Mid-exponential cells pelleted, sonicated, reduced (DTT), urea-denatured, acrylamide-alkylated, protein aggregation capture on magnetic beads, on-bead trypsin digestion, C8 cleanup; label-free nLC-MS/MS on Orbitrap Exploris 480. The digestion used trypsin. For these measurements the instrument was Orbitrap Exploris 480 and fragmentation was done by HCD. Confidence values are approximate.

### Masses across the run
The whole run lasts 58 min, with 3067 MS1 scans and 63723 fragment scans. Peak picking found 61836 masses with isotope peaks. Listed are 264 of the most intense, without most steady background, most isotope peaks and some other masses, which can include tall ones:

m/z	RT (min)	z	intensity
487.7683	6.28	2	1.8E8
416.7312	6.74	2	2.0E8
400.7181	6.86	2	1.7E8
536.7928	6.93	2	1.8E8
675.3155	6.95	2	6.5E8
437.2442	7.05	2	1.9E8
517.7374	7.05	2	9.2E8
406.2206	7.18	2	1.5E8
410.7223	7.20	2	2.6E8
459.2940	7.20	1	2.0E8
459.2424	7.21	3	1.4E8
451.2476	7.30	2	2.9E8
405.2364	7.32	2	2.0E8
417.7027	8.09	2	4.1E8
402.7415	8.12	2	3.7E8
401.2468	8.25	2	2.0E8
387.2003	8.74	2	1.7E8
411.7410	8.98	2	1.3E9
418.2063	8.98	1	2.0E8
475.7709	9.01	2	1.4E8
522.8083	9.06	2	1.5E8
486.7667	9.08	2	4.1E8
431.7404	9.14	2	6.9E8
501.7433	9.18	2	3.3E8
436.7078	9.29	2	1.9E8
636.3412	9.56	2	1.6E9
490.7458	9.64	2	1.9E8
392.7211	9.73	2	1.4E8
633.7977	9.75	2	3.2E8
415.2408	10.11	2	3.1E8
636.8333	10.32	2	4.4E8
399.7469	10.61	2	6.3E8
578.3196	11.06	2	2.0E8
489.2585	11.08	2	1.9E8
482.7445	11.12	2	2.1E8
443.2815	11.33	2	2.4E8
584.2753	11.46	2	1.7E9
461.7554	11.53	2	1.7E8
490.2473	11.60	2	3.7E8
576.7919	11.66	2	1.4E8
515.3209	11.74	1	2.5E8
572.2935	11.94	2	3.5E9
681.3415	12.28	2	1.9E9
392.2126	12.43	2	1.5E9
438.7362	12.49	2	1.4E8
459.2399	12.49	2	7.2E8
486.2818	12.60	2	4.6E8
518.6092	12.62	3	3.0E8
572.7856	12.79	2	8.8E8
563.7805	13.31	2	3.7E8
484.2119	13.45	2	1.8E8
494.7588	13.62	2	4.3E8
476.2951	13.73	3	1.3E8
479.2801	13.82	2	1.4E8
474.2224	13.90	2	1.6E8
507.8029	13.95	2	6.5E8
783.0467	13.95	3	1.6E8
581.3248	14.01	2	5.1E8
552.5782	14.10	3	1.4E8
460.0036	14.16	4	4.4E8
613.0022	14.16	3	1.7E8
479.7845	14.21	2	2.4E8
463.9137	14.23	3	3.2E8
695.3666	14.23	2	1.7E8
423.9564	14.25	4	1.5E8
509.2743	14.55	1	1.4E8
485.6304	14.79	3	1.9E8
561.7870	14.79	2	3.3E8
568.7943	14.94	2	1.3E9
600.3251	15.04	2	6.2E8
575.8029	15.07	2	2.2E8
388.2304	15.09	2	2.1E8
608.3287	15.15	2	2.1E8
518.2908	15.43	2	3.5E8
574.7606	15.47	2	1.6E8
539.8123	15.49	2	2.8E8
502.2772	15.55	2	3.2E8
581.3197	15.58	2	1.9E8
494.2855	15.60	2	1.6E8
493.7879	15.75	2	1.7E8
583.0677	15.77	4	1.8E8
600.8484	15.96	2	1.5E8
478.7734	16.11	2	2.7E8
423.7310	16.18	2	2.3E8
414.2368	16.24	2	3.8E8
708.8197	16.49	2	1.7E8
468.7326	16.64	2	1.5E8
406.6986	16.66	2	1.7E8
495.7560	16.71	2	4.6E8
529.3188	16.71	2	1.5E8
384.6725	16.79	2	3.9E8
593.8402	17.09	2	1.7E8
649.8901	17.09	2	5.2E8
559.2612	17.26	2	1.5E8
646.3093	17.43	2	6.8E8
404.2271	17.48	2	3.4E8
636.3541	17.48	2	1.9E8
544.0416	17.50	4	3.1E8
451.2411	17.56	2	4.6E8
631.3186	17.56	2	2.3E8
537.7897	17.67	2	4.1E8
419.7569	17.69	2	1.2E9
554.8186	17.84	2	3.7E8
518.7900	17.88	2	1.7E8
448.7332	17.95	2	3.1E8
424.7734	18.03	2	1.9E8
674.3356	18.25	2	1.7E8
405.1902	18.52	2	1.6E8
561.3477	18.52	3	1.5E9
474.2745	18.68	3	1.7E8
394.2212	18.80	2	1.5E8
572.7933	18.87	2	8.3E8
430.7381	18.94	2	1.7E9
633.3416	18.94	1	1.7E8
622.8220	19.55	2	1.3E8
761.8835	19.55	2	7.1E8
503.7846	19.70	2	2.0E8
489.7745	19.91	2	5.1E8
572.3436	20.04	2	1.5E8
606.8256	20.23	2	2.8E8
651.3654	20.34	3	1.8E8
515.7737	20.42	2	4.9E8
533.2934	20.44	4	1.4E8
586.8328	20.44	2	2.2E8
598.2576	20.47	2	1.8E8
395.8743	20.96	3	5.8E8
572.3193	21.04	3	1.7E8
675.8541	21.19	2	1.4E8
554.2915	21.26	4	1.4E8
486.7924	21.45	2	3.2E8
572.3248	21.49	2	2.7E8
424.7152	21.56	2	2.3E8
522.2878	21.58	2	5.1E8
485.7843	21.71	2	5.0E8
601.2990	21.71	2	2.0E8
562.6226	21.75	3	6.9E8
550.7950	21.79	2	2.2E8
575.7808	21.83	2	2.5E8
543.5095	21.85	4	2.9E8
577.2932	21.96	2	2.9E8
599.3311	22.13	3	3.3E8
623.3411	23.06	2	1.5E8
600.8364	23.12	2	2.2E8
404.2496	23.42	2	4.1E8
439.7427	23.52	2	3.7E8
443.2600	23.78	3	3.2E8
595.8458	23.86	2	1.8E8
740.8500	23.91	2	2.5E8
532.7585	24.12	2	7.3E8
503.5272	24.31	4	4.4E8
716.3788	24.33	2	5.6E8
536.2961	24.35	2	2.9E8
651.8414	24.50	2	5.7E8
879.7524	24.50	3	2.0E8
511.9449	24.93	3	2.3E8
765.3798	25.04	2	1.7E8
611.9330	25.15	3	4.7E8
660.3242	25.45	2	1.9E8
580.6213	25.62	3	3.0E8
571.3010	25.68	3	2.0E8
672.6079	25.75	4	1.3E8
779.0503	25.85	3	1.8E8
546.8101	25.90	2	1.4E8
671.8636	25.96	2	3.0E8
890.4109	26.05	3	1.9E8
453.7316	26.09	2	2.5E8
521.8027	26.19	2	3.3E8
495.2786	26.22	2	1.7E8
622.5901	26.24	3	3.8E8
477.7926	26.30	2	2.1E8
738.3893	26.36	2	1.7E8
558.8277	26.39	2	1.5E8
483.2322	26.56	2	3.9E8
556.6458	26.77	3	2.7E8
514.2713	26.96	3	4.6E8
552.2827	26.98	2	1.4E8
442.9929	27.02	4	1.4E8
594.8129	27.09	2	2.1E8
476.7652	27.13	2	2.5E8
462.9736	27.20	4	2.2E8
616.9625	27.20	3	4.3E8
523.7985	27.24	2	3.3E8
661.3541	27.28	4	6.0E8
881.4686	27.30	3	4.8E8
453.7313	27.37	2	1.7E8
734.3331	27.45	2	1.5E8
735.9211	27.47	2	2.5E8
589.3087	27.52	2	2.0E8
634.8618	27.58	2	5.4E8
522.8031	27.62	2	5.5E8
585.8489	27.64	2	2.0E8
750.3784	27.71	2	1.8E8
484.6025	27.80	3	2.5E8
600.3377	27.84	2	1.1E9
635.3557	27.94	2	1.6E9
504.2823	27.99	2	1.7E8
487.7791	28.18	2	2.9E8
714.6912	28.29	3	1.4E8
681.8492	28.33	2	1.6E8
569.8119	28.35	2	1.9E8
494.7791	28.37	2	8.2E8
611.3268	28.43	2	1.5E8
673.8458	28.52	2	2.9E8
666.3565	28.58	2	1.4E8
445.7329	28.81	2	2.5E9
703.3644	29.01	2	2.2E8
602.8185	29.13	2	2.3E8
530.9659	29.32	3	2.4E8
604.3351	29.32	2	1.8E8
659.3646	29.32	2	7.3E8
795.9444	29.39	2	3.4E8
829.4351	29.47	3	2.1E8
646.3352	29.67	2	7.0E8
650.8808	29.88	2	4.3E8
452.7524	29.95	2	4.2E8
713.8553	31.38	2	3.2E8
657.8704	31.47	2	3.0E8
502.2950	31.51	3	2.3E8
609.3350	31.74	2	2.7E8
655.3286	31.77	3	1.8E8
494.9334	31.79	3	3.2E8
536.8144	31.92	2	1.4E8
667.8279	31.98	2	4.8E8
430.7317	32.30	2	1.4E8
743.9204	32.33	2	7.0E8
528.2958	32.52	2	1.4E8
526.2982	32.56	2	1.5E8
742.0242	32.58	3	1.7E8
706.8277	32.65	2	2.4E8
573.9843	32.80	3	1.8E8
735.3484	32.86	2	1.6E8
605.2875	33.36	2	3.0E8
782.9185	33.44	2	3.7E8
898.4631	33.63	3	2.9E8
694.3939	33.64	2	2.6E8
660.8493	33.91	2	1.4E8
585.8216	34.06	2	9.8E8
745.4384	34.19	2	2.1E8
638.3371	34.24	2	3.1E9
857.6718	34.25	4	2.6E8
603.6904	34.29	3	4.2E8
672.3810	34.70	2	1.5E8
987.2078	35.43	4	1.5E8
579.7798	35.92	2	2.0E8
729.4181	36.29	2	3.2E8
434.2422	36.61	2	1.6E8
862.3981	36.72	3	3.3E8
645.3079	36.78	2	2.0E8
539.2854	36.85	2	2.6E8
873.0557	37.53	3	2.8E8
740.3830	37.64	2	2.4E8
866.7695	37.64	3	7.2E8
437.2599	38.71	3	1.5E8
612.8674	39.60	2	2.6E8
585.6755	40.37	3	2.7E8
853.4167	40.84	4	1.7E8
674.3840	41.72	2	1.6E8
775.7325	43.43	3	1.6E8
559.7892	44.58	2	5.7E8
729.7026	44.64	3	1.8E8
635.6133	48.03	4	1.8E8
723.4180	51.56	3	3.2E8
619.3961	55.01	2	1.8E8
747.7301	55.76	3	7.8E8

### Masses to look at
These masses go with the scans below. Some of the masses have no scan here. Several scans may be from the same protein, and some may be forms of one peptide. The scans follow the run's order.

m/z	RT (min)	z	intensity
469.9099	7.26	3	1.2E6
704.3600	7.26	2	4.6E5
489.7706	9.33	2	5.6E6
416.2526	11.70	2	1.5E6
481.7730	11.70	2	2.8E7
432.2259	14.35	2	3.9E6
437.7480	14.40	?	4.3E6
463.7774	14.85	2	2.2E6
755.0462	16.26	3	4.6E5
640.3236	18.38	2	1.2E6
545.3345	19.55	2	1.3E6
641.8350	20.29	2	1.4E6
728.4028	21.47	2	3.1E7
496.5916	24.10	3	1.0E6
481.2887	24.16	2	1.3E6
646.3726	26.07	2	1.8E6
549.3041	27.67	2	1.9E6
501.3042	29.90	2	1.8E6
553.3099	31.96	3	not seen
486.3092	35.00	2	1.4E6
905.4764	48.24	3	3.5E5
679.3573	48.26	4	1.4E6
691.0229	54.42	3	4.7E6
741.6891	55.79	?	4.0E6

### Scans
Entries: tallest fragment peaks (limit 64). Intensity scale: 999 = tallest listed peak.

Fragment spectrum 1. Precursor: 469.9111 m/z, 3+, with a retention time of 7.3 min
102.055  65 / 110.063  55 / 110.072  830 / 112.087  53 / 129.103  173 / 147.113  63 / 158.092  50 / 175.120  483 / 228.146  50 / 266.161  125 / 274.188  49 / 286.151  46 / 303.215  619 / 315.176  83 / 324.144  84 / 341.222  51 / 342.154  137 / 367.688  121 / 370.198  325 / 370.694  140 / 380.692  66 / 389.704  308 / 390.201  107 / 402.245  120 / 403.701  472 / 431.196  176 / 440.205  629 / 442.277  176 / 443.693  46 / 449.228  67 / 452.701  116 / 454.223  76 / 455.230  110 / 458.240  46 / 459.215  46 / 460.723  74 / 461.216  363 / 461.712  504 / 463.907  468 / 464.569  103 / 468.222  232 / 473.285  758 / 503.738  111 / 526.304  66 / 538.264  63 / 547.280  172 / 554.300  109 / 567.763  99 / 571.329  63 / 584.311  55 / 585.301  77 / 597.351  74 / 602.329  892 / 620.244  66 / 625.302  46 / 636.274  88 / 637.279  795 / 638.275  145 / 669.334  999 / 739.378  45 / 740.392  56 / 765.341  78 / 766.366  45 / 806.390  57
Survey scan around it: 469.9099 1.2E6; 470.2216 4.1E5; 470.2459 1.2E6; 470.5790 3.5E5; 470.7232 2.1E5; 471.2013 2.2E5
Call: TGRPAADHEAQVR
Posterior probability: 0.99
From: DNA 3'-5' helicase (C3Y92_04910, A0A4P6HHW3, Solidesulfovibrio carbinolicus)
Explained peaks:
m/z 175.120: y1+ +R
m/z 274.188: y2+ +V
m/z 402.245: y3+ +Q
m/z 473.285: y4+ +A
m/z 602.329: y5+ +E
m/z 739.378: y6+ +H
m/z 370.198: y6++
m/z 547.280: y10++
m/z 315.176: b3+ +TGR
m/z 158.092: b3++
m/z 554.300: b6+ +PAA
m/z 669.334: b7+ +D
m/z 806.390: b8+ +H
m/z 403.701: b8++
m/z 468.222: b9++ +E
m/z 503.738: b10++ +A
m/z 567.763: b11++ +Q
m/z 584.311: y5-H2O+
m/z 585.301: y5-NH3+
m/z 454.223: y8-H2O++
m/z 538.264: y10-H2O++
m/z 459.215: b9-H2O++
m/z 463.907: precursor-H2O+++
m/z 102.055: imm. E
m/z 110.072: imm. H
m/z 112.087: imm. R-NH3

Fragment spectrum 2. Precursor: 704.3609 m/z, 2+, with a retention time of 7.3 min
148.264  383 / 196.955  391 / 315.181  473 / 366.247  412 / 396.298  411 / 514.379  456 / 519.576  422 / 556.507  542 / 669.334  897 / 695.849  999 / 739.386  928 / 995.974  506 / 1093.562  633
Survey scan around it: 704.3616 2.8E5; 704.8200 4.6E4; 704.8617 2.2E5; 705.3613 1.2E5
Same neutral mass as scan 1, at another charge and at about the same time. Recurring here: that scan's b3+, b7+ and y6+.
Call: TGRPAADHEAQVR
Posterior probability: 0.60
From: DNA 3'-5' helicase (C3Y92_04910, A0A4P6HHW3, Solidesulfovibrio carbinolicus), if the peptide is right
Explained peaks:
m/z 739.386: y6+
m/z 315.181: b3+ +TGR
m/z 669.334: b7+
m/z 695.849: precursor-NH3++

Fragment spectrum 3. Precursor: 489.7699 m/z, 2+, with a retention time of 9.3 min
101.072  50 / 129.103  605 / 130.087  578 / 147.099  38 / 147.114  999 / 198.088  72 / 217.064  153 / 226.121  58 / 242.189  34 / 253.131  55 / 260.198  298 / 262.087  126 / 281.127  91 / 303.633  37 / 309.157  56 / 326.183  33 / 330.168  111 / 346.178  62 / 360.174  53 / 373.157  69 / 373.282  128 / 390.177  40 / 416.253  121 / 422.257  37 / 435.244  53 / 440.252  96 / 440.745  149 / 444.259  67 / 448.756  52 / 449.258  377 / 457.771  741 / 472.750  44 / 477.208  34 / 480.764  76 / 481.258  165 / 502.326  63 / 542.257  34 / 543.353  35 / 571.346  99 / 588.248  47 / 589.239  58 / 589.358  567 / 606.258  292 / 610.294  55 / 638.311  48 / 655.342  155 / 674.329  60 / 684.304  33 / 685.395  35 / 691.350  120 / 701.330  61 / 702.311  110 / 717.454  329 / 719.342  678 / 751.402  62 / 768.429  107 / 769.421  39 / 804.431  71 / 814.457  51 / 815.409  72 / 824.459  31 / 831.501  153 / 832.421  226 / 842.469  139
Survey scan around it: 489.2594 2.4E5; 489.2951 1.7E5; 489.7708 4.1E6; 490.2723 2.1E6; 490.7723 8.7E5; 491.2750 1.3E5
Call: M(ox)NKSELIK
Posterior probability: 0.99
From: Integration host factor subunit beta (C3Y92_12065, A0A4P6HLN4, Solidesulfovibrio carbinolicus)
Explained peaks:
m/z 147.114: y1+ +K
m/z 260.198: y2+ +I
m/z 373.282: y3+ +L
m/z 502.326: y4+ +E
m/z 589.358: y5+ +S
m/z 717.454: y6+ +K
m/z 831.501: y7+ +N
m/z 416.253: y7++
m/z 262.087: b2+ +M(ox)N
m/z 606.258: b5+ +KSE
m/z 303.633: b5++
m/z 719.342: b6+ +L
m/z 360.174: b6++
m/z 832.421: b7+ +I
m/z 129.103: y1-H2O+
m/z 130.087: y1-NH3+
m/z 242.189: y2-H2O+
m/z 571.346: y5-H2O+
m/z 198.088: b2-CH4SO+
m/z 326.183: b3-CH4SO+
m/z 373.157: b3-NH3+
m/z 542.257: b5-CH4SO+
m/z 588.248: b5-H2O+
m/z 655.342: b6-CH4SO+
m/z 701.330: b6-H2O+
m/z 702.311: b6-NH3+
m/z 768.429: b7-CH4SO+
m/z 691.350: a6+
m/z 804.431: a7+
m/z 457.771: precursor-CH4SO++
m/z 480.764: precursor-H2O++
m/z 481.258: precursor-NH3++
m/z 330.168: SEL internal

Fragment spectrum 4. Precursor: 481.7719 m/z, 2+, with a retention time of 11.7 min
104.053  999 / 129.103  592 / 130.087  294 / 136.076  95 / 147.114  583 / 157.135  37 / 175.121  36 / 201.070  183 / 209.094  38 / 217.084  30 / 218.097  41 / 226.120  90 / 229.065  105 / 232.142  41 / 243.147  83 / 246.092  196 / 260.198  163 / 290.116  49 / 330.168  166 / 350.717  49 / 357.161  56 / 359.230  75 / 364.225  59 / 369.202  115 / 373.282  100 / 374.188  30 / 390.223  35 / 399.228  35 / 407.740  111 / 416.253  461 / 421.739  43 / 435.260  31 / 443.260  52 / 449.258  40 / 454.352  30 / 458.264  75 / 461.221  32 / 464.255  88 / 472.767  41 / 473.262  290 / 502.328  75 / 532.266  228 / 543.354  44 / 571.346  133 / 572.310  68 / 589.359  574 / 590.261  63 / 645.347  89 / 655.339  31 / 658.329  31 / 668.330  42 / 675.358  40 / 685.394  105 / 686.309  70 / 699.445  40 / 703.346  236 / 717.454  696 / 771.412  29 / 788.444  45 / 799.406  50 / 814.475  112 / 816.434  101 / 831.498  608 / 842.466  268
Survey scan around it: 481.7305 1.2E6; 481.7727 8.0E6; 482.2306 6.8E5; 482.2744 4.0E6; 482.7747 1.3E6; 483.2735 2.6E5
Relative to scan 3, the neutral mass is about 16.00 Da lighter. The peaks in common include that scan's y1+, y2+, y3+, y4+, y5+, y6+, y7+ and y7++. Moved by the same mass: scan 3's b2+ to 246.092, b5+ to 590.261, b6+ to 703.346, b7+ to 816.434.
Call: MNKSELIK
Posterior probability: 0.99
From: Integration host factor subunit beta (C3Y92_12065, A0A4P6HLN4, Solidesulfovibrio carbinolicus)
Explained peaks:
m/z 147.114: y1+ +K
m/z 260.198: y2+ +I
m/z 373.282: y3+ +L
m/z 502.328: y4+ +E
m/z 589.359: y5+ +S
m/z 717.454: y6+ +K
m/z 359.230: y6++
m/z 831.498: y7+ +N
m/z 416.253: y7++
m/z 246.092: b2+ +MN
m/z 374.188: b3+ +K
m/z 461.221: b4+ +S
m/z 590.261: b5+ +E
m/z 703.346: b6+ +L
m/z 816.434: b7+ +I
m/z 129.103: y1-H2O+
m/z 130.087: y1-NH3+
m/z 571.346: y5-H2O+
m/z 699.445: y6-H2O+
m/z 350.717: y6-NH3++
m/z 814.475: y7-NH3+
m/z 407.740: y7-NH3++
m/z 229.065: b2-NH3+
m/z 357.161: b3-NH3+
m/z 799.406: b7-NH3+
m/z 218.097: a2+
m/z 472.767: precursor-H2O++
m/z 473.262: precursor-NH3++
m/z 217.084: SE internal
m/z 243.147: NK internal
m/z 330.168: SEL internal
m/z 458.264: KSEL internal
m/z 104.053: imm. M

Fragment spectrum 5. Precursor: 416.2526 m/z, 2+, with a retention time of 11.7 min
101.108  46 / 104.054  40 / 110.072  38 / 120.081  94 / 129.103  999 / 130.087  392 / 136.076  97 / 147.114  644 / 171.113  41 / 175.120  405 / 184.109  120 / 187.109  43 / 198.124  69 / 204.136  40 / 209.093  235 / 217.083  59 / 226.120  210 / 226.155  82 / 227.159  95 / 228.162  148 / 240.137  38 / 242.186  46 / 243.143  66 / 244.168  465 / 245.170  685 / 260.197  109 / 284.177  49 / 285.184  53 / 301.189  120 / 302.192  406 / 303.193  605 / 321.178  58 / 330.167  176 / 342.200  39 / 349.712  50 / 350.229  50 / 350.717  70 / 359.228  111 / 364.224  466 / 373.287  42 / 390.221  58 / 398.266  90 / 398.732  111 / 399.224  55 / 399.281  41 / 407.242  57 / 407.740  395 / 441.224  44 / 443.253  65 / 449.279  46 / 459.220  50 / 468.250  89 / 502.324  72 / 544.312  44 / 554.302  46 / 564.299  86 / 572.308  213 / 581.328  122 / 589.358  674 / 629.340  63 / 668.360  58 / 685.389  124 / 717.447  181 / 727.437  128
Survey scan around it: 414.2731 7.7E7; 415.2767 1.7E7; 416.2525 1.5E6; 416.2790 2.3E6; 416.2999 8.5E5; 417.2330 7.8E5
Compared with scan 4, the neutral mass is about 131.04 Da lighter. Shared peaks include scan 4's y1+, y2+, y3+, y4+, y5+, y6+ and y6++. Shifted by that mass: scan 4's b3+ to 243.143 (b2+ here), b5+ to 459.220 (b4+ here), b6+ to 572.308 (b5+ here), b7+ to 685.389 (b6+ here).
Call: NKSELIK
Posterior probability: 0.99
From: Integration host factor subunit beta (C3Y92_12065, A0A4P6HLN4, Solidesulfovibrio carbinolicus)
Explained peaks:
m/z 147.114: y1+ +K
m/z 260.197: y2+ +I
m/z 373.287: y3+ +L
m/z 502.324: y4+ +E
m/z 589.358: y5+ +S
m/z 717.447: y6+ +K
m/z 359.228: y6++
m/z 243.143: b2+ +NK
m/z 459.220: b4+ +SE
m/z 572.308: b5+ +L
m/z 685.389: b6+ +I
m/z 129.103: y1-H2O+
m/z 130.087: y1-NH3+
m/z 242.186: y2-H2O+
m/z 350.229: y6-H2O++
m/z 350.717: y6-NH3++
m/z 226.120: b2-NH3+
m/z 554.302: b5-H2O+
m/z 668.360: b6-NH3+
m/z 544.312: a5+
m/z 407.242: precursor-H2O++
m/z 407.740: precursor-NH3++
m/z 330.167: SEL internal
m/z 443.253: SELI internal
m/z 101.108: imm. K

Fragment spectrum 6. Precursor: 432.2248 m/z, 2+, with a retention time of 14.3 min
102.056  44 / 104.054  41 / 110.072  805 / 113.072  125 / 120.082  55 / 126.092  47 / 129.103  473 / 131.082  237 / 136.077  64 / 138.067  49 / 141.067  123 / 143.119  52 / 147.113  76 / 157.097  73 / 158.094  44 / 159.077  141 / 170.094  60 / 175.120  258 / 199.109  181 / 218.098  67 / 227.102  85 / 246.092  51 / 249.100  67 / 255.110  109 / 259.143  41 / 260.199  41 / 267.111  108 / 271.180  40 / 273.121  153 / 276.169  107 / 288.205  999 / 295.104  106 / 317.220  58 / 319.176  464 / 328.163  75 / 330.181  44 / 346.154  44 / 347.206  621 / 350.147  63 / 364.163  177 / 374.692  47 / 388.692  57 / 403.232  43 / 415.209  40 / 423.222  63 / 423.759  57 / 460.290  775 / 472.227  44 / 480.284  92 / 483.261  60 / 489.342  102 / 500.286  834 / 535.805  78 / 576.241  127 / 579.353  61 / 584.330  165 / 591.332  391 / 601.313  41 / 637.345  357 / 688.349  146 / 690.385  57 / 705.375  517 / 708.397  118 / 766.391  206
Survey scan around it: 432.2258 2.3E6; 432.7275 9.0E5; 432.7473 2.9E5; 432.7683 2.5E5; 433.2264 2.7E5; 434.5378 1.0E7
Call: GTNMLATR
Posterior probability: 0.99
From: Peptidase M15C domain-containing protein (C3Y92_13760, A0A4P6HQ25, Solidesulfovibrio carbinolicus)
Explained peaks:
m/z 175.120: y1+ +R
m/z 276.169: y2+ +T
m/z 347.206: y3+ +A
m/z 460.290: y4+ +L
m/z 591.332: y5+ +M
m/z 705.375: y6+ +N
m/z 159.077: b2+ +GT
m/z 273.121: b3+ +N
m/z 158.094: y1-NH3+
m/z 259.143: y2-NH3+
m/z 330.181: y3-NH3+
m/z 688.349: y6-NH3+
m/z 141.067: b2-H2O+
m/z 255.110: b3-H2O+
m/z 131.082: a2+
m/z 423.222: precursor-H2O++
m/z 104.054: imm. M

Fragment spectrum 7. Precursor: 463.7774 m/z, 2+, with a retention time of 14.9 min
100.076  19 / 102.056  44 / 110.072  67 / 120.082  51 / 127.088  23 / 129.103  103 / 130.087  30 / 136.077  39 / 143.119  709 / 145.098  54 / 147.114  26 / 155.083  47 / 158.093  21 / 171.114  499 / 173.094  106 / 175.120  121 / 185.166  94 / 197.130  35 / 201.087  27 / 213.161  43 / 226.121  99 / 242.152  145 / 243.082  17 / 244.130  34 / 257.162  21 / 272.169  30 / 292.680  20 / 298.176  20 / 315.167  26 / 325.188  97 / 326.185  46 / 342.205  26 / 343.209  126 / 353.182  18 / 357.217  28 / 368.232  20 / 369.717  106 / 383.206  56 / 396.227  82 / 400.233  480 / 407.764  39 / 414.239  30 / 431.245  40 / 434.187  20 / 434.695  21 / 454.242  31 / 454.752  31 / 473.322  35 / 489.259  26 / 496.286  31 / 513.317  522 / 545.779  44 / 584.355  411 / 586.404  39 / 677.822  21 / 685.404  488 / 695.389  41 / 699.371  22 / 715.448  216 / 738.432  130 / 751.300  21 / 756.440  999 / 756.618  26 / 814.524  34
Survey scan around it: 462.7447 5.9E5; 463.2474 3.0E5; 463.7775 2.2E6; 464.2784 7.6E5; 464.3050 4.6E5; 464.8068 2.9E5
Call: AVATALGPAR
Posterior probability: 0.99
From: DNA 3'-5' helicase (C3Y92_04910, A0A4P6HHW3, Solidesulfovibrio carbinolicus)
Explained peaks:
m/z 175.120: y1+ +R
m/z 343.209: y3+ +PA
m/z 400.233: y4+ +G
m/z 513.317: y5+ +L
m/z 257.162: y5++
m/z 584.355: y6+ +A
m/z 292.680: y6++
m/z 685.404: y7+ +T
m/z 756.440: y8+ +A
m/z 171.114: b2+ +AV
m/z 242.152: b3+ +A
m/z 414.239: b5+ +TA
m/z 158.093: y1-NH3+
m/z 326.185: y3-NH3+
m/z 383.206: y4-NH3+
m/z 496.286: y5-NH3+
m/z 738.432: y8-H2O+
m/z 369.717: y8-H2O++
m/z 325.188: b4-H2O+
m/z 396.227: b5-H2O+
m/z 143.119: a2+
m/z 127.088: GP-CO internal
m/z 145.098: AT-CO internal
m/z 155.083: GP internal
m/z 173.094: AT internal
m/z 226.121: GPA internal
m/z 244.130: ATA internal
m/z 357.217: ATAL internal
Likely also present: IVELVAKR, 2+, precursor 464.31. Ions: b2+ 213.161, b3+ 342.205, y4+ 473.322, y5+ 586.404, y6+ 715.448, y7+ 814.524

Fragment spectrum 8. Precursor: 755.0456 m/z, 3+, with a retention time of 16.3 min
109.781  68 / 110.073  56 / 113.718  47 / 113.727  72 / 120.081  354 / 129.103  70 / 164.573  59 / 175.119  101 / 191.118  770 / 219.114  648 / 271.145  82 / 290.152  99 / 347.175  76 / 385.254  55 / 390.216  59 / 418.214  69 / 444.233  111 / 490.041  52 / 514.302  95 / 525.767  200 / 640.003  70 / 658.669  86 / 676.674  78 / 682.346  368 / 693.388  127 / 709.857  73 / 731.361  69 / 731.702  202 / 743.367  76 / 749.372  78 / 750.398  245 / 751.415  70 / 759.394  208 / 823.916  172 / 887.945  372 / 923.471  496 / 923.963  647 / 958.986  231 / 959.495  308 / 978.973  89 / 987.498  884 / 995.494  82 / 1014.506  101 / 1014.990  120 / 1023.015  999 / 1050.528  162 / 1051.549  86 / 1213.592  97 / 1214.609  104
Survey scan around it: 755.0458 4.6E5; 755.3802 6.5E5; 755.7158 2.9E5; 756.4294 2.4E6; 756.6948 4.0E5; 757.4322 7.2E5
Call: AFAGAAQEVRPDYHGPQGHVR
Posterior probability: 0.99
From: DNA 3'-5' helicase (C3Y92_04910, A0A4P6HHW3, Solidesulfovibrio carbinolicus)
Explained peaks:
m/z 175.119: y1+ +R
m/z 693.388: y6+
m/z 750.398: y7+ +G
m/z 444.233: y8++ +H
m/z 1050.528: y9+ +Y
m/z 525.767: y9++
m/z 709.857: y12++ +RPD
m/z 759.394: y13++ +V
m/z 823.916: y14++ +E
m/z 887.945: y15++ +Q
m/z 923.471: y16++ +A
m/z 958.986: y17++ +A
m/z 987.498: y18++ +G
m/z 658.669: y18+++
m/z 1023.015: y19++ +A
m/z 682.346: y19+++
m/z 219.114: b2+ +AF
m/z 290.152: b3+ +A
m/z 347.175: b4+ +G
m/z 418.214: b5+ +A
m/z 1213.592: b12+
m/z 995.494: b19++
m/z 978.973: y18-NH3++
m/z 1014.506: y19-NH3++
m/z 191.118: a2+
m/z 390.216: a5+
m/z 749.372: precursor-NH3+++
m/z 110.073: imm. H
m/z 120.081: imm. F
m/z 959.495: y17++ 13C

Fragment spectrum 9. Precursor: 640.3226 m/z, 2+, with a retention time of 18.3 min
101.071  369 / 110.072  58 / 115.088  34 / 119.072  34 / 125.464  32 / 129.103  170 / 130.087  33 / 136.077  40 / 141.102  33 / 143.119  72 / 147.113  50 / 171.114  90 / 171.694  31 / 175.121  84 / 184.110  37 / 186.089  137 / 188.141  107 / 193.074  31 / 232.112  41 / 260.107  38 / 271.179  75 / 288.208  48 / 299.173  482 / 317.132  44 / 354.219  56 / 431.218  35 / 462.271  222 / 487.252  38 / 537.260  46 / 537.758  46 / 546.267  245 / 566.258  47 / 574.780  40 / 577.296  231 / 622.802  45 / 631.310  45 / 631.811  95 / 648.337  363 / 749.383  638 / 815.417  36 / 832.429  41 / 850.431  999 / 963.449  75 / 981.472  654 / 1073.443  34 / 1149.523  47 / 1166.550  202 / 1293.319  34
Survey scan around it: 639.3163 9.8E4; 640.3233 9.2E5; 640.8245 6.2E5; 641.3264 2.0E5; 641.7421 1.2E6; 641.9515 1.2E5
Call: LGQMTTADSSLR
Posterior probability: 0.99
From: Peptidase M15C domain-containing protein (C3Y92_13760, A0A4P6HQ25, Solidesulfovibrio carbinolicus)
Explained peaks:
m/z 175.121: y1+ +R
m/z 288.208: y2+ +L
m/z 462.271: y4+ +SS
m/z 577.296: y5+ +D
m/z 648.337: y6+ +A
m/z 749.383: y7+ +T
m/z 850.431: y8+ +T
m/z 981.472: y9+ +M
m/z 1166.550: y11+ +GQ
m/z 171.114: b2+ +LG
m/z 299.173: b3+ +Q
m/z 832.429: y8-H2O+
m/z 546.267: y10-H2O++
m/z 1149.523: y11-NH3+
m/z 574.780: y11-H2O++
m/z 143.119: a2+
m/z 271.179: a3+
m/z 631.310: precursor-H2O++
m/z 631.811: precursor-NH3++
m/z 186.089: GQ internal
m/z 232.112: QM-CO internal
m/z 260.107: QM internal
m/z 317.132: GQM internal
m/z 101.071: imm. Q

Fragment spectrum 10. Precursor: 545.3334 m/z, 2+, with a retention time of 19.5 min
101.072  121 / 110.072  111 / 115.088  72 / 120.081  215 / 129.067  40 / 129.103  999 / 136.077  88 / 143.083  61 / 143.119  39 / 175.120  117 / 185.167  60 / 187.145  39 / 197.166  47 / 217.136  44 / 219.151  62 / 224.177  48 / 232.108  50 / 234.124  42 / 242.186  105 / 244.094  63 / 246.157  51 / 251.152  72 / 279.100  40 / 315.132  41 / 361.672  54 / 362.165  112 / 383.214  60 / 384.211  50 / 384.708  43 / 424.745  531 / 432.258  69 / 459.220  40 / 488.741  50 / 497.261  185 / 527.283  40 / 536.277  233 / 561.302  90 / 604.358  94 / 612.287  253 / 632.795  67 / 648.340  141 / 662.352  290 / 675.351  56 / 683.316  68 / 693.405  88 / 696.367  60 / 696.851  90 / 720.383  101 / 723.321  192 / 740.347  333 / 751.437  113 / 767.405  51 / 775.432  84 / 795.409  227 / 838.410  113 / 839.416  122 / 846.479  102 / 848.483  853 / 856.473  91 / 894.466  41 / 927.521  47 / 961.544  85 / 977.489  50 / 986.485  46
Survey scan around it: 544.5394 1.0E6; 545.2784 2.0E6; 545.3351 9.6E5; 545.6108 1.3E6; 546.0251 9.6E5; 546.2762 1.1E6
Call: KLPFFRPGK
Posterior probability: 0.60
From: Integration host factor subunit beta (C3Y92_12065, A0A4P6HLN4, Solidesulfovibrio carbinolicus), if the peptide is right
Explained peaks:
m/z 604.358: y5+
m/z 751.437: y6+ +F
m/z 848.483: y7+ +P
m/z 424.745: y7++
m/z 961.544: y8+ +L
m/z 242.186: b2+ +KL
m/z 129.103: y1-H2O+
m/z 224.177: b2-H2O+
m/z 120.081: imm. F
Likely also present: AGLKYDFVQDNHAR, 3+, precursor 545.28. Ions: b2+ 129.067, y1+ 175.120, y2+ 246.157, y3+ 383.214, y4+ 497.261, y5+ 612.287, b6+ 648.340, y6+ 740.347, b7+ 795.409, y7+ 839.416, y8+ 986.485

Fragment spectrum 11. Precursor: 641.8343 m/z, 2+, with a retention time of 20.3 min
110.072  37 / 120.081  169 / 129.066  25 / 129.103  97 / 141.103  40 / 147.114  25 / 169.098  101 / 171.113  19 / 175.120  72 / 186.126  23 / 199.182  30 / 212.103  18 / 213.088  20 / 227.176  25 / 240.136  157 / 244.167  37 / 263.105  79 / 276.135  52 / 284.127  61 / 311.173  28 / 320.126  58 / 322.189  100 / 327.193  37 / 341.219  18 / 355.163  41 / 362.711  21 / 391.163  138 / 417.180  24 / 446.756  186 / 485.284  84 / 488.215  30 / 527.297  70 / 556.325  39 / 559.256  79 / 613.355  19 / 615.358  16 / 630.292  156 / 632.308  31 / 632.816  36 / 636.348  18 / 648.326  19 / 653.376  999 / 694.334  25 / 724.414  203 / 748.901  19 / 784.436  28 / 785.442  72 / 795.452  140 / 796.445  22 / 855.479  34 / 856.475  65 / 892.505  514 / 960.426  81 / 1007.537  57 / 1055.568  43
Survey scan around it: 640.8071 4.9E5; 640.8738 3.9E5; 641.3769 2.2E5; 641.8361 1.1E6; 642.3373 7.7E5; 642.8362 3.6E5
Call: AGFDPAAPAPAAAR
Posterior probability: 0.99
From: DNA 3'-5' helicase (C3Y92_04910, A0A4P6HHW3, Solidesulfovibrio carbinolicus)
Explained peaks:
m/z 175.120: y1+ +R
m/z 485.284: y5+
m/z 556.325: y6+ +A
m/z 653.376: y7+ +P
m/z 327.193: y7++
m/z 724.414: y8+ +A
m/z 362.711: y8++
m/z 795.452: y9+ +A
m/z 892.505: y10+ +P
m/z 446.756: y10++
m/z 1007.537: y11+ +D
m/z 129.066: b2+ +AG
m/z 276.135: b3+ +F
m/z 391.163: b4+ +D
m/z 488.215: b5+ +P
m/z 559.256: b6+ +A
m/z 630.292: b7+ +A
m/z 636.348: y7-NH3+
m/z 141.103: PA-CO internal
m/z 169.098: PA internal
m/z 213.088: DP internal
m/z 240.136: PAA internal
m/z 263.105: FD internal
m/z 284.127: DPA internal
m/z 311.173: AAPA internal
m/z 320.126: GFD internal
m/z 355.163: DPAA internal
m/z 417.180: GFDP internal
m/z 120.081: imm. F

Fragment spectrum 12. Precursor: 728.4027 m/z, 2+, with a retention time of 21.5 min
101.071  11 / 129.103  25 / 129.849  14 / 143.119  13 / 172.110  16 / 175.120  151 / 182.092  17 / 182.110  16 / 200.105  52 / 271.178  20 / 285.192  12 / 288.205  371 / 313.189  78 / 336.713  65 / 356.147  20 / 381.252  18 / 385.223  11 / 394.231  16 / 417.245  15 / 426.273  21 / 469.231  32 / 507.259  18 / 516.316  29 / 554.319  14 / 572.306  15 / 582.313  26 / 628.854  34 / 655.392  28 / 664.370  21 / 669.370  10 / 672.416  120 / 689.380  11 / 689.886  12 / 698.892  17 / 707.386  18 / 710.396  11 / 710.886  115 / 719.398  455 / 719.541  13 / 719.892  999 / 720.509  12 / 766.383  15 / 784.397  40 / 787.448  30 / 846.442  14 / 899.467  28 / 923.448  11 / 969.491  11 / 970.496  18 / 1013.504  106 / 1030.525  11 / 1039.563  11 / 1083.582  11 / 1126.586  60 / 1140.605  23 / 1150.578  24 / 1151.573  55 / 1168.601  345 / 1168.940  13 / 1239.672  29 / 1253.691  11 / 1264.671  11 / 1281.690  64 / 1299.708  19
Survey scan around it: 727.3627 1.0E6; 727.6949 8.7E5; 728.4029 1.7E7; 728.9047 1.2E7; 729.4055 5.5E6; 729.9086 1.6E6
Call: QALINEDRVEIR
Posterior probability: 0.99
From: Integration host factor subunit beta (C3Y92_12065, A0A4P6HLN4, Solidesulfovibrio carbinolicus)
Explained peaks:
m/z 175.120: y1+ +R
m/z 288.205: y2+ +I
m/z 417.245: y3+ +E
m/z 516.316: y4+ +V
m/z 672.416: y5+ +R
m/z 787.448: y6+ +D
m/z 394.231: y6++
m/z 1030.525: y8+ +NE
m/z 572.306: y9++ +I
m/z 628.854: y10++ +L
m/z 664.370: y11++ +A
m/z 200.105: b2+ +QA
m/z 313.189: b3+ +L
m/z 426.273: b4+ +I
m/z 669.370: b6+ +NE
m/z 784.397: b7+ +D
m/z 1039.563: b9+ +RV
m/z 1168.601: b10+ +E
m/z 1281.690: b11+ +I
m/z 271.178: y2-NH3+
m/z 655.392: y5-NH3+
m/z 385.223: y6-H2O++
m/z 899.467: y7-NH3+
m/z 1013.504: y8-NH3+
m/z 507.259: y8-NH3++
m/z 1126.586: y9-NH3+
m/z 1239.672: y10-NH3+
m/z 182.092: b2-H2O+
m/z 766.383: b7-H2O+
m/z 923.448: b8-NH3+
m/z 1150.578: b10-H2O+
m/z 1151.573: b10-NH3+
m/z 1264.671: b11-NH3+
m/z 101.071: a1+
m/z 172.110: a2+
m/z 285.192: a3+
m/z 1140.605: a10+
m/z 1253.691: a11+
m/z 719.398: precursor-H2O++
m/z 719.892: precursor-NH3++

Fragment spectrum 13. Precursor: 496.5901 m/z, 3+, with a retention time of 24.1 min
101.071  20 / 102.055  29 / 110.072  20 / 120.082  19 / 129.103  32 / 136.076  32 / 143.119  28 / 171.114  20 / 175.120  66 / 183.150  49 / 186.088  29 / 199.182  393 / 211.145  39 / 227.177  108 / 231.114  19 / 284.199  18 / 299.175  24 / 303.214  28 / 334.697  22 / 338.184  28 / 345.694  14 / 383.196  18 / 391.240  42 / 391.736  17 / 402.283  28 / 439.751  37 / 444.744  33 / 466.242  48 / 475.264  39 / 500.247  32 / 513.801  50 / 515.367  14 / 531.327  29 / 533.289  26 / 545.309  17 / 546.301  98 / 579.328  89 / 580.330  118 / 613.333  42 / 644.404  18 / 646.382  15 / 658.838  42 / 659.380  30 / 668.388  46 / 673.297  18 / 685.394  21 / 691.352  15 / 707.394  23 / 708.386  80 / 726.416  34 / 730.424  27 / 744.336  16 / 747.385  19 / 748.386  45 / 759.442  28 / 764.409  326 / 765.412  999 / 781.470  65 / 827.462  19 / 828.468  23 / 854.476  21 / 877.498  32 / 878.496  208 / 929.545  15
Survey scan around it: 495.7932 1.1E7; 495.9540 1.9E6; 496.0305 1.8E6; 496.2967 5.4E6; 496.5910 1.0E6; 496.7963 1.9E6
Call: QFSEAAGALIDHTK
Posterior probability: 0.90
From: DNA 3'-5' helicase (C3Y92_04910, A0A4P6HHW3, Solidesulfovibrio carbinolicus)
Explained peaks:
m/z 500.247: y4+
m/z 613.333: y5+ +I
m/z 726.416: y6+ +L
m/z 854.476: y8+ +GA
m/z 129.103: y1-H2O+
m/z 673.297: b7-H2O+
m/z 744.336: b8-H2O+
m/z 101.071: a1+
m/z 102.055: imm. E
m/z 110.072: imm. H
m/z 120.082: imm. F
Likely also present: LLGQLQYR, 2+, precursor 495.79. Ions: y1+ 175.120, b2+ 227.177, b3+ 284.199, y2+ 338.184, y3+ 466.242, y4+ 579.328, y6+ 764.409

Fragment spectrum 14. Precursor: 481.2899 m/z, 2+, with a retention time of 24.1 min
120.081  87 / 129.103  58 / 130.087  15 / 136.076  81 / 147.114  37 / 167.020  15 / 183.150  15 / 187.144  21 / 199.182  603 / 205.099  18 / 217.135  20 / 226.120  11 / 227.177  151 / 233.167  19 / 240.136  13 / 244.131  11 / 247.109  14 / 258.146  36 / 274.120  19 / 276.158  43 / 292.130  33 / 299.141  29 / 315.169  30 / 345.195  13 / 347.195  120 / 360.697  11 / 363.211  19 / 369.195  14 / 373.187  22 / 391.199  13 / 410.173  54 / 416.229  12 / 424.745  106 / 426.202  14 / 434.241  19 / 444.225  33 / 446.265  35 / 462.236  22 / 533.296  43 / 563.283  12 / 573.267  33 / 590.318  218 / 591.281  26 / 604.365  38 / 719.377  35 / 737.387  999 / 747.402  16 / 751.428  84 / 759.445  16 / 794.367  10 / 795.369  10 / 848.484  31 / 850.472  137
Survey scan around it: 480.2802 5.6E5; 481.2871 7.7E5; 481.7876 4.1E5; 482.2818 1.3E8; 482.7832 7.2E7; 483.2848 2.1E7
Call: LPFFRPGK
Posterior probability: 0.90
From: Integration host factor subunit beta (C3Y92_12065, A0A4P6HLN4, Solidesulfovibrio carbinolicus)
Explained peaks:
m/z 147.114: y1+ +K
m/z 604.365: y5+
m/z 751.428: y6+ +F
m/z 848.484: y7+ +P
m/z 424.745: y7++
m/z 129.103: y1-H2O+
m/z 130.087: y1-NH3+
m/z 416.229: y7-NH3++
m/z 183.150: a2+
m/z 120.081: imm. F
Likely also present: ILFGSVAEK, 2+, precursor 482.28. Ions: b2+ 227.177, y2+ 276.158, y3+ 347.195, y4+ 446.265, y5+ 533.296, y6+ 590.318, y7+ 737.387, y8+ 850.472

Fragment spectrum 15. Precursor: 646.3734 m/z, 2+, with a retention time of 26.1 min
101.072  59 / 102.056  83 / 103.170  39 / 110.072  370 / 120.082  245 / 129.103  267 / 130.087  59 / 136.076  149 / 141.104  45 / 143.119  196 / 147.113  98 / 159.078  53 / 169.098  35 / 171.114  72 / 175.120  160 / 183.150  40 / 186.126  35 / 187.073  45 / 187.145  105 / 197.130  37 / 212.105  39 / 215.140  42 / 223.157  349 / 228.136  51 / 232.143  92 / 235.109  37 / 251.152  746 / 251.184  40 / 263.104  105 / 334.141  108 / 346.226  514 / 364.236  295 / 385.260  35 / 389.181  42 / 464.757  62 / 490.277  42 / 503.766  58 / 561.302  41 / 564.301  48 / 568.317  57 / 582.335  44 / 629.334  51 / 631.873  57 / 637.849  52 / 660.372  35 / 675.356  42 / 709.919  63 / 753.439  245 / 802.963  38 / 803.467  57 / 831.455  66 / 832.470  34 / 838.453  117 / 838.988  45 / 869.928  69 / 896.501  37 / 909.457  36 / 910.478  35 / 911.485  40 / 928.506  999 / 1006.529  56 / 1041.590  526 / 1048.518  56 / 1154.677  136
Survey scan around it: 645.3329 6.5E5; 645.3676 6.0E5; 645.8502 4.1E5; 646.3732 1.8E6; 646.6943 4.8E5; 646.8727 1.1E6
Call: HLLPASGGVVWR
Posterior probability: 0.99
From: Peptidase M15C domain-containing protein (C3Y92_13760, A0A4P6HQ25, Solidesulfovibrio carbinolicus)
Explained peaks:
m/z 175.120: y1+ +R
m/z 831.455: y8+
m/z 928.506: y9+ +P
m/z 464.757: y9++
m/z 1041.590: y10+ +L
m/z 1154.677: y11+ +L
m/z 251.152: b2+ +HL
m/z 364.236: b3+ +L
m/z 832.470: b9+
m/z 911.485: y9-NH3+
m/z 346.226: b3-H2O+
m/z 223.157: a2+
m/z 141.104: PA-CO internal
m/z 159.078: AS internal
m/z 169.098: PA internal
m/z 110.072: imm. H

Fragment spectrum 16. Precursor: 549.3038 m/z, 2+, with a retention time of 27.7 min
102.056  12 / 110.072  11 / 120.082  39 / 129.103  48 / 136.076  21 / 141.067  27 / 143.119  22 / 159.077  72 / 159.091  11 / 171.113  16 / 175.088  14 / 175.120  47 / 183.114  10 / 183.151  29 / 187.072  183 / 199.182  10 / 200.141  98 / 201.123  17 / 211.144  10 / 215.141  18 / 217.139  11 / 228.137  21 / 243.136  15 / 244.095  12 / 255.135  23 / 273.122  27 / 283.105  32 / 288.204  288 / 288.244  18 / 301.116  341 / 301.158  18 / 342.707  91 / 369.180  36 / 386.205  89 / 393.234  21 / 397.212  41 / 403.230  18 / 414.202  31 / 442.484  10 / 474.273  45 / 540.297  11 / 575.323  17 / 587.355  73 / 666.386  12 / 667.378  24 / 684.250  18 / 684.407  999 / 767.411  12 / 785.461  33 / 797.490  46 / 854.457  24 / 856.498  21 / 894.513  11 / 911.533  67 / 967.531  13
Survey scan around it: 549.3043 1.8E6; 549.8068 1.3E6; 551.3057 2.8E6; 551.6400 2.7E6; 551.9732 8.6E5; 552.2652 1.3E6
Call: GENLPLADIR
Posterior probability: 0.99
From: Peptidase M15C domain-containing protein (C3Y92_13760, A0A4P6HQ25, Solidesulfovibrio carbinolicus)
Explained peaks:
m/z 175.120: y1+ +R
m/z 288.204: y2+ +I
m/z 403.230: y3+ +D
m/z 474.273: y4+ +A
m/z 587.355: y5+ +L
m/z 684.407: y6+ +P
m/z 342.707: y6++
m/z 797.490: y7+ +L
m/z 911.533: y8+ +N
m/z 187.072: b2+ +GE
m/z 301.116: b3+ +N
m/z 414.202: b4+ +L
m/z 386.205: y3-NH3+
m/z 667.378: y6-NH3+
m/z 894.513: y8-NH3+
m/z 283.105: b3-H2O+
m/z 159.077: a2+
m/z 273.122: a3+
m/z 540.297: precursor-H2O++
m/z 183.151: LP-CO internal
m/z 200.141: NL-CO internal
m/z 211.144: LP internal
m/z 228.137: NL internal
m/z 244.095: EN internal
m/z 397.212: PLAD internal
m/z 102.056: imm. E

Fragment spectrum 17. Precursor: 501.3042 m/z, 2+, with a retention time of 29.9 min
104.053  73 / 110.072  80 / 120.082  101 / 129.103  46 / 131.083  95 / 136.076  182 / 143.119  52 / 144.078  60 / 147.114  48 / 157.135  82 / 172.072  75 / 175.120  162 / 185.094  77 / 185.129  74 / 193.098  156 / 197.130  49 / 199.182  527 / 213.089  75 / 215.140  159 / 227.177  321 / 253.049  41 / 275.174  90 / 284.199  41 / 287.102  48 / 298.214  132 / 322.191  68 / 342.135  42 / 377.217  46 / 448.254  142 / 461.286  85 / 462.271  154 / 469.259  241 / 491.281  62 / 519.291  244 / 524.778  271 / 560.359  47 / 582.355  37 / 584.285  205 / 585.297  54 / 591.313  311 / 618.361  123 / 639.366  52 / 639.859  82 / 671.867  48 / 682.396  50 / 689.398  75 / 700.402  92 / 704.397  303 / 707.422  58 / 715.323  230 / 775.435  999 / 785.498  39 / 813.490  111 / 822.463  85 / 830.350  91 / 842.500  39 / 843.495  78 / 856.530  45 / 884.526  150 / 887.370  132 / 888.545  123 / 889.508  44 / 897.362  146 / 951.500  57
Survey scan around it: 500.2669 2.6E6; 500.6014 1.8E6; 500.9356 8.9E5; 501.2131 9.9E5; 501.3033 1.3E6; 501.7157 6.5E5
Call: LLALESLSR
Posterior probability: 0.98
From: DNA 3'-5' helicase (C3Y92_04910, A0A4P6HHW3, Solidesulfovibrio carbinolicus)
Explained peaks:
m/z 175.120: y1+ +R
m/z 462.271: y4+ +SLS
m/z 591.313: y5+ +E
m/z 704.397: y6+ +L
m/z 775.435: y7+ +A
m/z 227.177: b2+ +LL
m/z 298.214: b3+ +A
m/z 199.182: a2+
Likely also present: TRELISLAVAATTR, 3+, precursor 501.30. Ions: y3+ 377.217, y4+ 448.254, y5+ 519.291, y6+ 618.361, y7+ 689.398, b6+ 700.402, b7+ 813.490, b8+ 884.526

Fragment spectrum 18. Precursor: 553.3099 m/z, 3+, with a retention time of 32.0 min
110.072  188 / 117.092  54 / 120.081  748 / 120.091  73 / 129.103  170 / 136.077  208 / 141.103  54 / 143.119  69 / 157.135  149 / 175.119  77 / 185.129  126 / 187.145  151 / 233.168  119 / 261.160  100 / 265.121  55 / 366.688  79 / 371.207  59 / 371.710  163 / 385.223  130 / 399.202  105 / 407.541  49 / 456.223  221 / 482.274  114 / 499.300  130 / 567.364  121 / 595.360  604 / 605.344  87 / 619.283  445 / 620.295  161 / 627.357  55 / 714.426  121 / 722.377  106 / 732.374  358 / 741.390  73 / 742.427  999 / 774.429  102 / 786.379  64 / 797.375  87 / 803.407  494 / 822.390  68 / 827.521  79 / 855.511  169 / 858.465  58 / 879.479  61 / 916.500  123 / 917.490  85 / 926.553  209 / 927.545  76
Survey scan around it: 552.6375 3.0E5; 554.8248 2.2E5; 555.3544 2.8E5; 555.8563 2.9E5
Call: RVEPLFLALYGHDK
Posterior probability: 0.99
From: Peptidase M15C domain-containing protein (C3Y92_13760, A0A4P6HQ25, Solidesulfovibrio carbinolicus)
Explained peaks:
m/z 399.202: y3+ +HDK
m/z 456.223: y4+ +G
m/z 619.283: y5+ +Y
m/z 732.374: y6+ +L
m/z 366.688: y6++
m/z 803.407: y7+ +A
m/z 916.500: y8+ +L
m/z 385.223: b3+ +RVE
m/z 482.274: b4+ +P
m/z 595.360: b5+ +L
m/z 742.427: b6+ +F
m/z 371.710: b6++
m/z 855.511: b7+ +L
m/z 926.553: b8+ +A
m/z 129.103: y1-H2O+
m/z 786.379: y7-NH3+
m/z 567.364: a5+
m/z 827.521: a7+
m/z 157.135: LA-CO internal
m/z 185.129: LA internal
m/z 233.168: LF-CO internal
m/z 261.160: LF internal
m/z 110.072: imm. H
m/z 120.081: imm. F
m/z 136.077: imm. Y

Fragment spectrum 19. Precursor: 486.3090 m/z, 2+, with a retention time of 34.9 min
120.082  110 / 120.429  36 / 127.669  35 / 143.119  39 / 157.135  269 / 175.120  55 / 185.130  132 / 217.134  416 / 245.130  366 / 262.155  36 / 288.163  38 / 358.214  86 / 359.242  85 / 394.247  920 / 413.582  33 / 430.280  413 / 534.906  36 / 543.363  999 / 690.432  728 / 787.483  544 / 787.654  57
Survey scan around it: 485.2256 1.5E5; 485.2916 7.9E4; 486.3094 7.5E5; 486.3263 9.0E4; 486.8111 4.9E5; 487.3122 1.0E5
Call: LAPFLALAR
Posterior probability: 0.99
From: DNA 3'-5' helicase (C3Y92_04910, A0A4P6HHW3, Solidesulfovibrio carbinolicus)
Explained peaks:
m/z 175.120: y1+ +R
m/z 359.242: y3+ +LA
m/z 430.280: y4+ +A
m/z 543.363: y5+ +L
m/z 690.432: y6+ +F
m/z 787.483: y7+ +P
m/z 394.247: y7++
m/z 185.130: b2+ +LA
m/z 157.135: a2+
m/z 217.134: PF-CO internal
m/z 245.130: PF internal
m/z 358.214: PFL internal
m/z 120.082: imm. F

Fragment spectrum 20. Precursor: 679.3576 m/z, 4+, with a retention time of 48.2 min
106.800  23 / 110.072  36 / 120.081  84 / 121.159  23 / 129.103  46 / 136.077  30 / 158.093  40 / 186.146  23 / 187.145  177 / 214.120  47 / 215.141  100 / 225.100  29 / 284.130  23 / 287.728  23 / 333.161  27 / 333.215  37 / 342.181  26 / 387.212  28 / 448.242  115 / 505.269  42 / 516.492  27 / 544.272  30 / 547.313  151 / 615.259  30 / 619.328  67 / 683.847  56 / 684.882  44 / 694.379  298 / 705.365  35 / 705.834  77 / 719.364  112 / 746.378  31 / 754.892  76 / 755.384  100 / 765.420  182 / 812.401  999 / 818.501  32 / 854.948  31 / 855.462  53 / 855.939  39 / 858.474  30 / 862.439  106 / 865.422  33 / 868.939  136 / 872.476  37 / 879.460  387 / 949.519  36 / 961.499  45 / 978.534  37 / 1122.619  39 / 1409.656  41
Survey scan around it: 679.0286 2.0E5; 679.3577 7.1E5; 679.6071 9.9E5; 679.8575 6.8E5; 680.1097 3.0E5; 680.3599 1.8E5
Call: TLAETKDLHIDEAADIVNAFVDSVK
Posterior probability: 0.99
From: Integration host factor subunit beta (C3Y92_12065, A0A4P6HLN4, Solidesulfovibrio carbinolicus)
Explained peaks:
m/z 333.215: y3+ +SVK
m/z 448.242: y4+ +D
m/z 547.313: y5+ +V
m/z 694.379: y6+ +F
m/z 765.420: y7+ +A
m/z 879.460: y8+ +N
m/z 978.534: y9+ +V
m/z 215.141: b2+ +TL
m/z 872.476: b8+
m/z 505.269: b9++ +H
m/z 1122.619: b10+ +I
m/z 619.328: b11++ +D
m/z 683.847: b12++ +E
m/z 719.364: b13++ +A
m/z 754.892: b14++ +A
m/z 812.401: b15++ +D
m/z 868.939: b16++ +I
m/z 129.103: y1-H2O+
m/z 862.439: y8-NH3+
m/z 961.499: y9-NH3+
m/z 855.462: b8-NH3+
m/z 746.378: b14-NH3++
m/z 187.145: a2+
m/z 214.120: VN internal
m/z 110.072: imm. H
m/z 120.081: imm. F

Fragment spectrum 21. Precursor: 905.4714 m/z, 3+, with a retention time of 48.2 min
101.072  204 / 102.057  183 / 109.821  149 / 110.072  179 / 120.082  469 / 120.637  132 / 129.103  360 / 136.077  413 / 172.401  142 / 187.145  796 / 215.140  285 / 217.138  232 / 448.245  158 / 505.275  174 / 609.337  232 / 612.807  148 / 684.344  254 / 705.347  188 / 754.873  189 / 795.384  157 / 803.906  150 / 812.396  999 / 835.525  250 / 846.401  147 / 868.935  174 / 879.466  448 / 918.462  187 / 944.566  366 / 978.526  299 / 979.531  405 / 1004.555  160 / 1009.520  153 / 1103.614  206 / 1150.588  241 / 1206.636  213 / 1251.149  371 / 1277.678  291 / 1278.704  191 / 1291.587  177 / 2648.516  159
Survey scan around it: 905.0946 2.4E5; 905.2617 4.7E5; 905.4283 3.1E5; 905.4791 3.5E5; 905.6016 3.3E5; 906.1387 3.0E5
The same neutral mass as scan 20, in a different charge state and at about the same time. Shared peaks include that scan's b2+, b9++, b15++, b16++, y4+, y8+ and y9+.
Call: TLAETKDLHIDEAADIVNAFVDSVK
Posterior probability: 0.90
From: Integration host factor subunit beta (C3Y92_12065, A0A4P6HLN4, Solidesulfovibrio carbinolicus)
Explained peaks:
m/z 448.245: y4+
m/z 879.466: y8+
m/z 978.526: y9+ +V
m/z 1206.636: y11+ +DI
m/z 1277.678: y12+ +A
m/z 1150.588: y21++
m/z 215.140: b2+ +TL
m/z 1009.520: b9+
m/z 505.275: b9++
m/z 754.873: b14++
m/z 812.396: b15++ +D
m/z 868.935: b16++ +I
m/z 918.462: b17++ +V
m/z 129.103: y1-H2O+
m/z 187.145: a2+
m/z 110.072: imm. H
m/z 120.082: imm. F

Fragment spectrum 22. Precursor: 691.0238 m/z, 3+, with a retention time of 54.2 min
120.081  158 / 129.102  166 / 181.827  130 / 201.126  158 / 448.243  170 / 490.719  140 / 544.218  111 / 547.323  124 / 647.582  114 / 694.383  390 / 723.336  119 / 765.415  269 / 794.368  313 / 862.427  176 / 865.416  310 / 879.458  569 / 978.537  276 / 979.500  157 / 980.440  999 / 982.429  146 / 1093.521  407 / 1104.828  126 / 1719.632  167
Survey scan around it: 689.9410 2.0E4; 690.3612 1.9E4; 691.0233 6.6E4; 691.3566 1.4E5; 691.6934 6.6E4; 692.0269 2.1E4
Compared with scan 21, the neutral mass is about 643.34 Da lighter. The peaks in common include that scan's y4+, y8+ and y9+. Shifted by that mass, divided by the ion's charge: that scan's b15++ to 490.719 (b9++ here).
Call: DLHIDEAADIVNAFVDSVK
Posterior probability: 0.99
From: Integration host factor subunit beta (C3Y92_12065, A0A4P6HLN4, Solidesulfovibrio carbinolicus)
Explained peaks:
m/z 448.243: y4+
m/z 547.323: y5+ +V
m/z 694.383: y6+ +F
m/z 765.415: y7+ +A
m/z 879.458: y8+ +N
m/z 978.537: y9+ +V
m/z 723.336: b6+
m/z 794.368: b7+ +A
m/z 865.416: b8+ +A
m/z 980.440: b9+ +D
m/z 490.719: b9++
m/z 1093.521: b10+ +I
m/z 129.102: y1-H2O+
m/z 862.427: y8-NH3+
m/z 201.126: a2+
m/z 120.081: imm. F

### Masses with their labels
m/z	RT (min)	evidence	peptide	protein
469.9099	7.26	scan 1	TGRPAADHEAQVR	DNA 3'-5' helicase (A0A4P6HHW3)
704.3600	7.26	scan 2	TGRPAADHEAQVR (uncertain)	DNA 3'-5' helicase (A0A4P6HHW3), if the peptide is right
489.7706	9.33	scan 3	M(ox)NKSELIK	Integration host factor subunit beta (A0A4P6HLN4)
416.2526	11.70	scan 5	NKSELIK	Integration host factor subunit beta (A0A4P6HLN4)
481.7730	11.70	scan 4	MNKSELIK	Integration host factor subunit beta (A0A4P6HLN4)
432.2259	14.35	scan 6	GTNMLATR	Peptidase M15C domain-containing protein (A0A4P6HQ25)
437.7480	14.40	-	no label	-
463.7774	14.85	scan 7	AVATALGPAR	DNA 3'-5' helicase (A0A4P6HHW3)
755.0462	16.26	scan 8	AFAGAAQEVRPDYHGPQGHVR	DNA 3'-5' helicase (A0A4P6HHW3)
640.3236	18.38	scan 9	LGQMTTADSSLR	Peptidase M15C domain-containing protein (A0A4P6HQ25)
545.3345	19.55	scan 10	KLPFFRPGK (uncertain)	Integration host factor subunit beta (A0A4P6HLN4), if the peptide is right
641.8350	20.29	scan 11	AGFDPAAPAPAAAR	DNA 3'-5' helicase (A0A4P6HHW3)
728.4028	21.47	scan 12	QALINEDRVEIR	Integration host factor subunit beta (A0A4P6HLN4)
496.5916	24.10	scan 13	QFSEAAGALIDHTK	DNA 3'-5' helicase (A0A4P6HHW3)
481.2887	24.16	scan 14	LPFFRPGK	Integration host factor subunit beta (A0A4P6HLN4)
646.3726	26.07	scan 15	HLLPASGGVVWR	Peptidase M15C domain-containing protein (A0A4P6HQ25)
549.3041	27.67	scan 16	GENLPLADIR	Peptidase M15C domain-containing protein (A0A4P6HQ25)
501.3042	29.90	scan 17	LLALESLSR	DNA 3'-5' helicase (A0A4P6HHW3)
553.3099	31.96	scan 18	RVEPLFLALYGHDK	Peptidase M15C domain-containing protein (A0A4P6HQ25)
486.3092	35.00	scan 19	LAPFLALAR	DNA 3'-5' helicase (A0A4P6HHW3)
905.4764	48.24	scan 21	TLAETKDLHIDEAADIVNAFVDSVK	Integration host factor subunit beta (A0A4P6HLN4)
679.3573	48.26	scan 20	TLAETKDLHIDEAADIVNAFVDSVK	Integration host factor subunit beta (A0A4P6HLN4)
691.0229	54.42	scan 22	DLHIDEAADIVNAFVDSVK	Integration host factor subunit beta (A0A4P6HLN4)
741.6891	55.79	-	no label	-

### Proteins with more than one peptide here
- Scans 1, 7, 8, 11, 13, 17 and 19: 7 peptides of DNA 3'-5' helicase (C3Y92_04910, A0A4P6HHW3, Solidesulfovibrio carbinolicus). These scans cover residues 158-171, 307-315, 382-390, 488-508, 923-946 and 1012-1024 of its 1060 residues. Scan 2 may belong here too.
- Scans 3, 4, 5, 12, 14, 20, 21 and 22: 6 peptides of Integration host factor subunit beta (C3Y92_12065, A0A4P6HLN4, Solidesulfovibrio carbinolicus). These scans cover residues 1-45 and 76-83 of its 91 residues. Scan 10 may belong here too.
- Scans 6, 9, 15, 16 and 18: 5 peptides of Peptidase M15C domain-containing protein (C3Y92_13760, A0A4P6HQ25, Solidesulfovibrio carbinolicus). These scans cover residues 114-127, 163-174, 176-187, 220-227 and 272-281 of its 288 residues.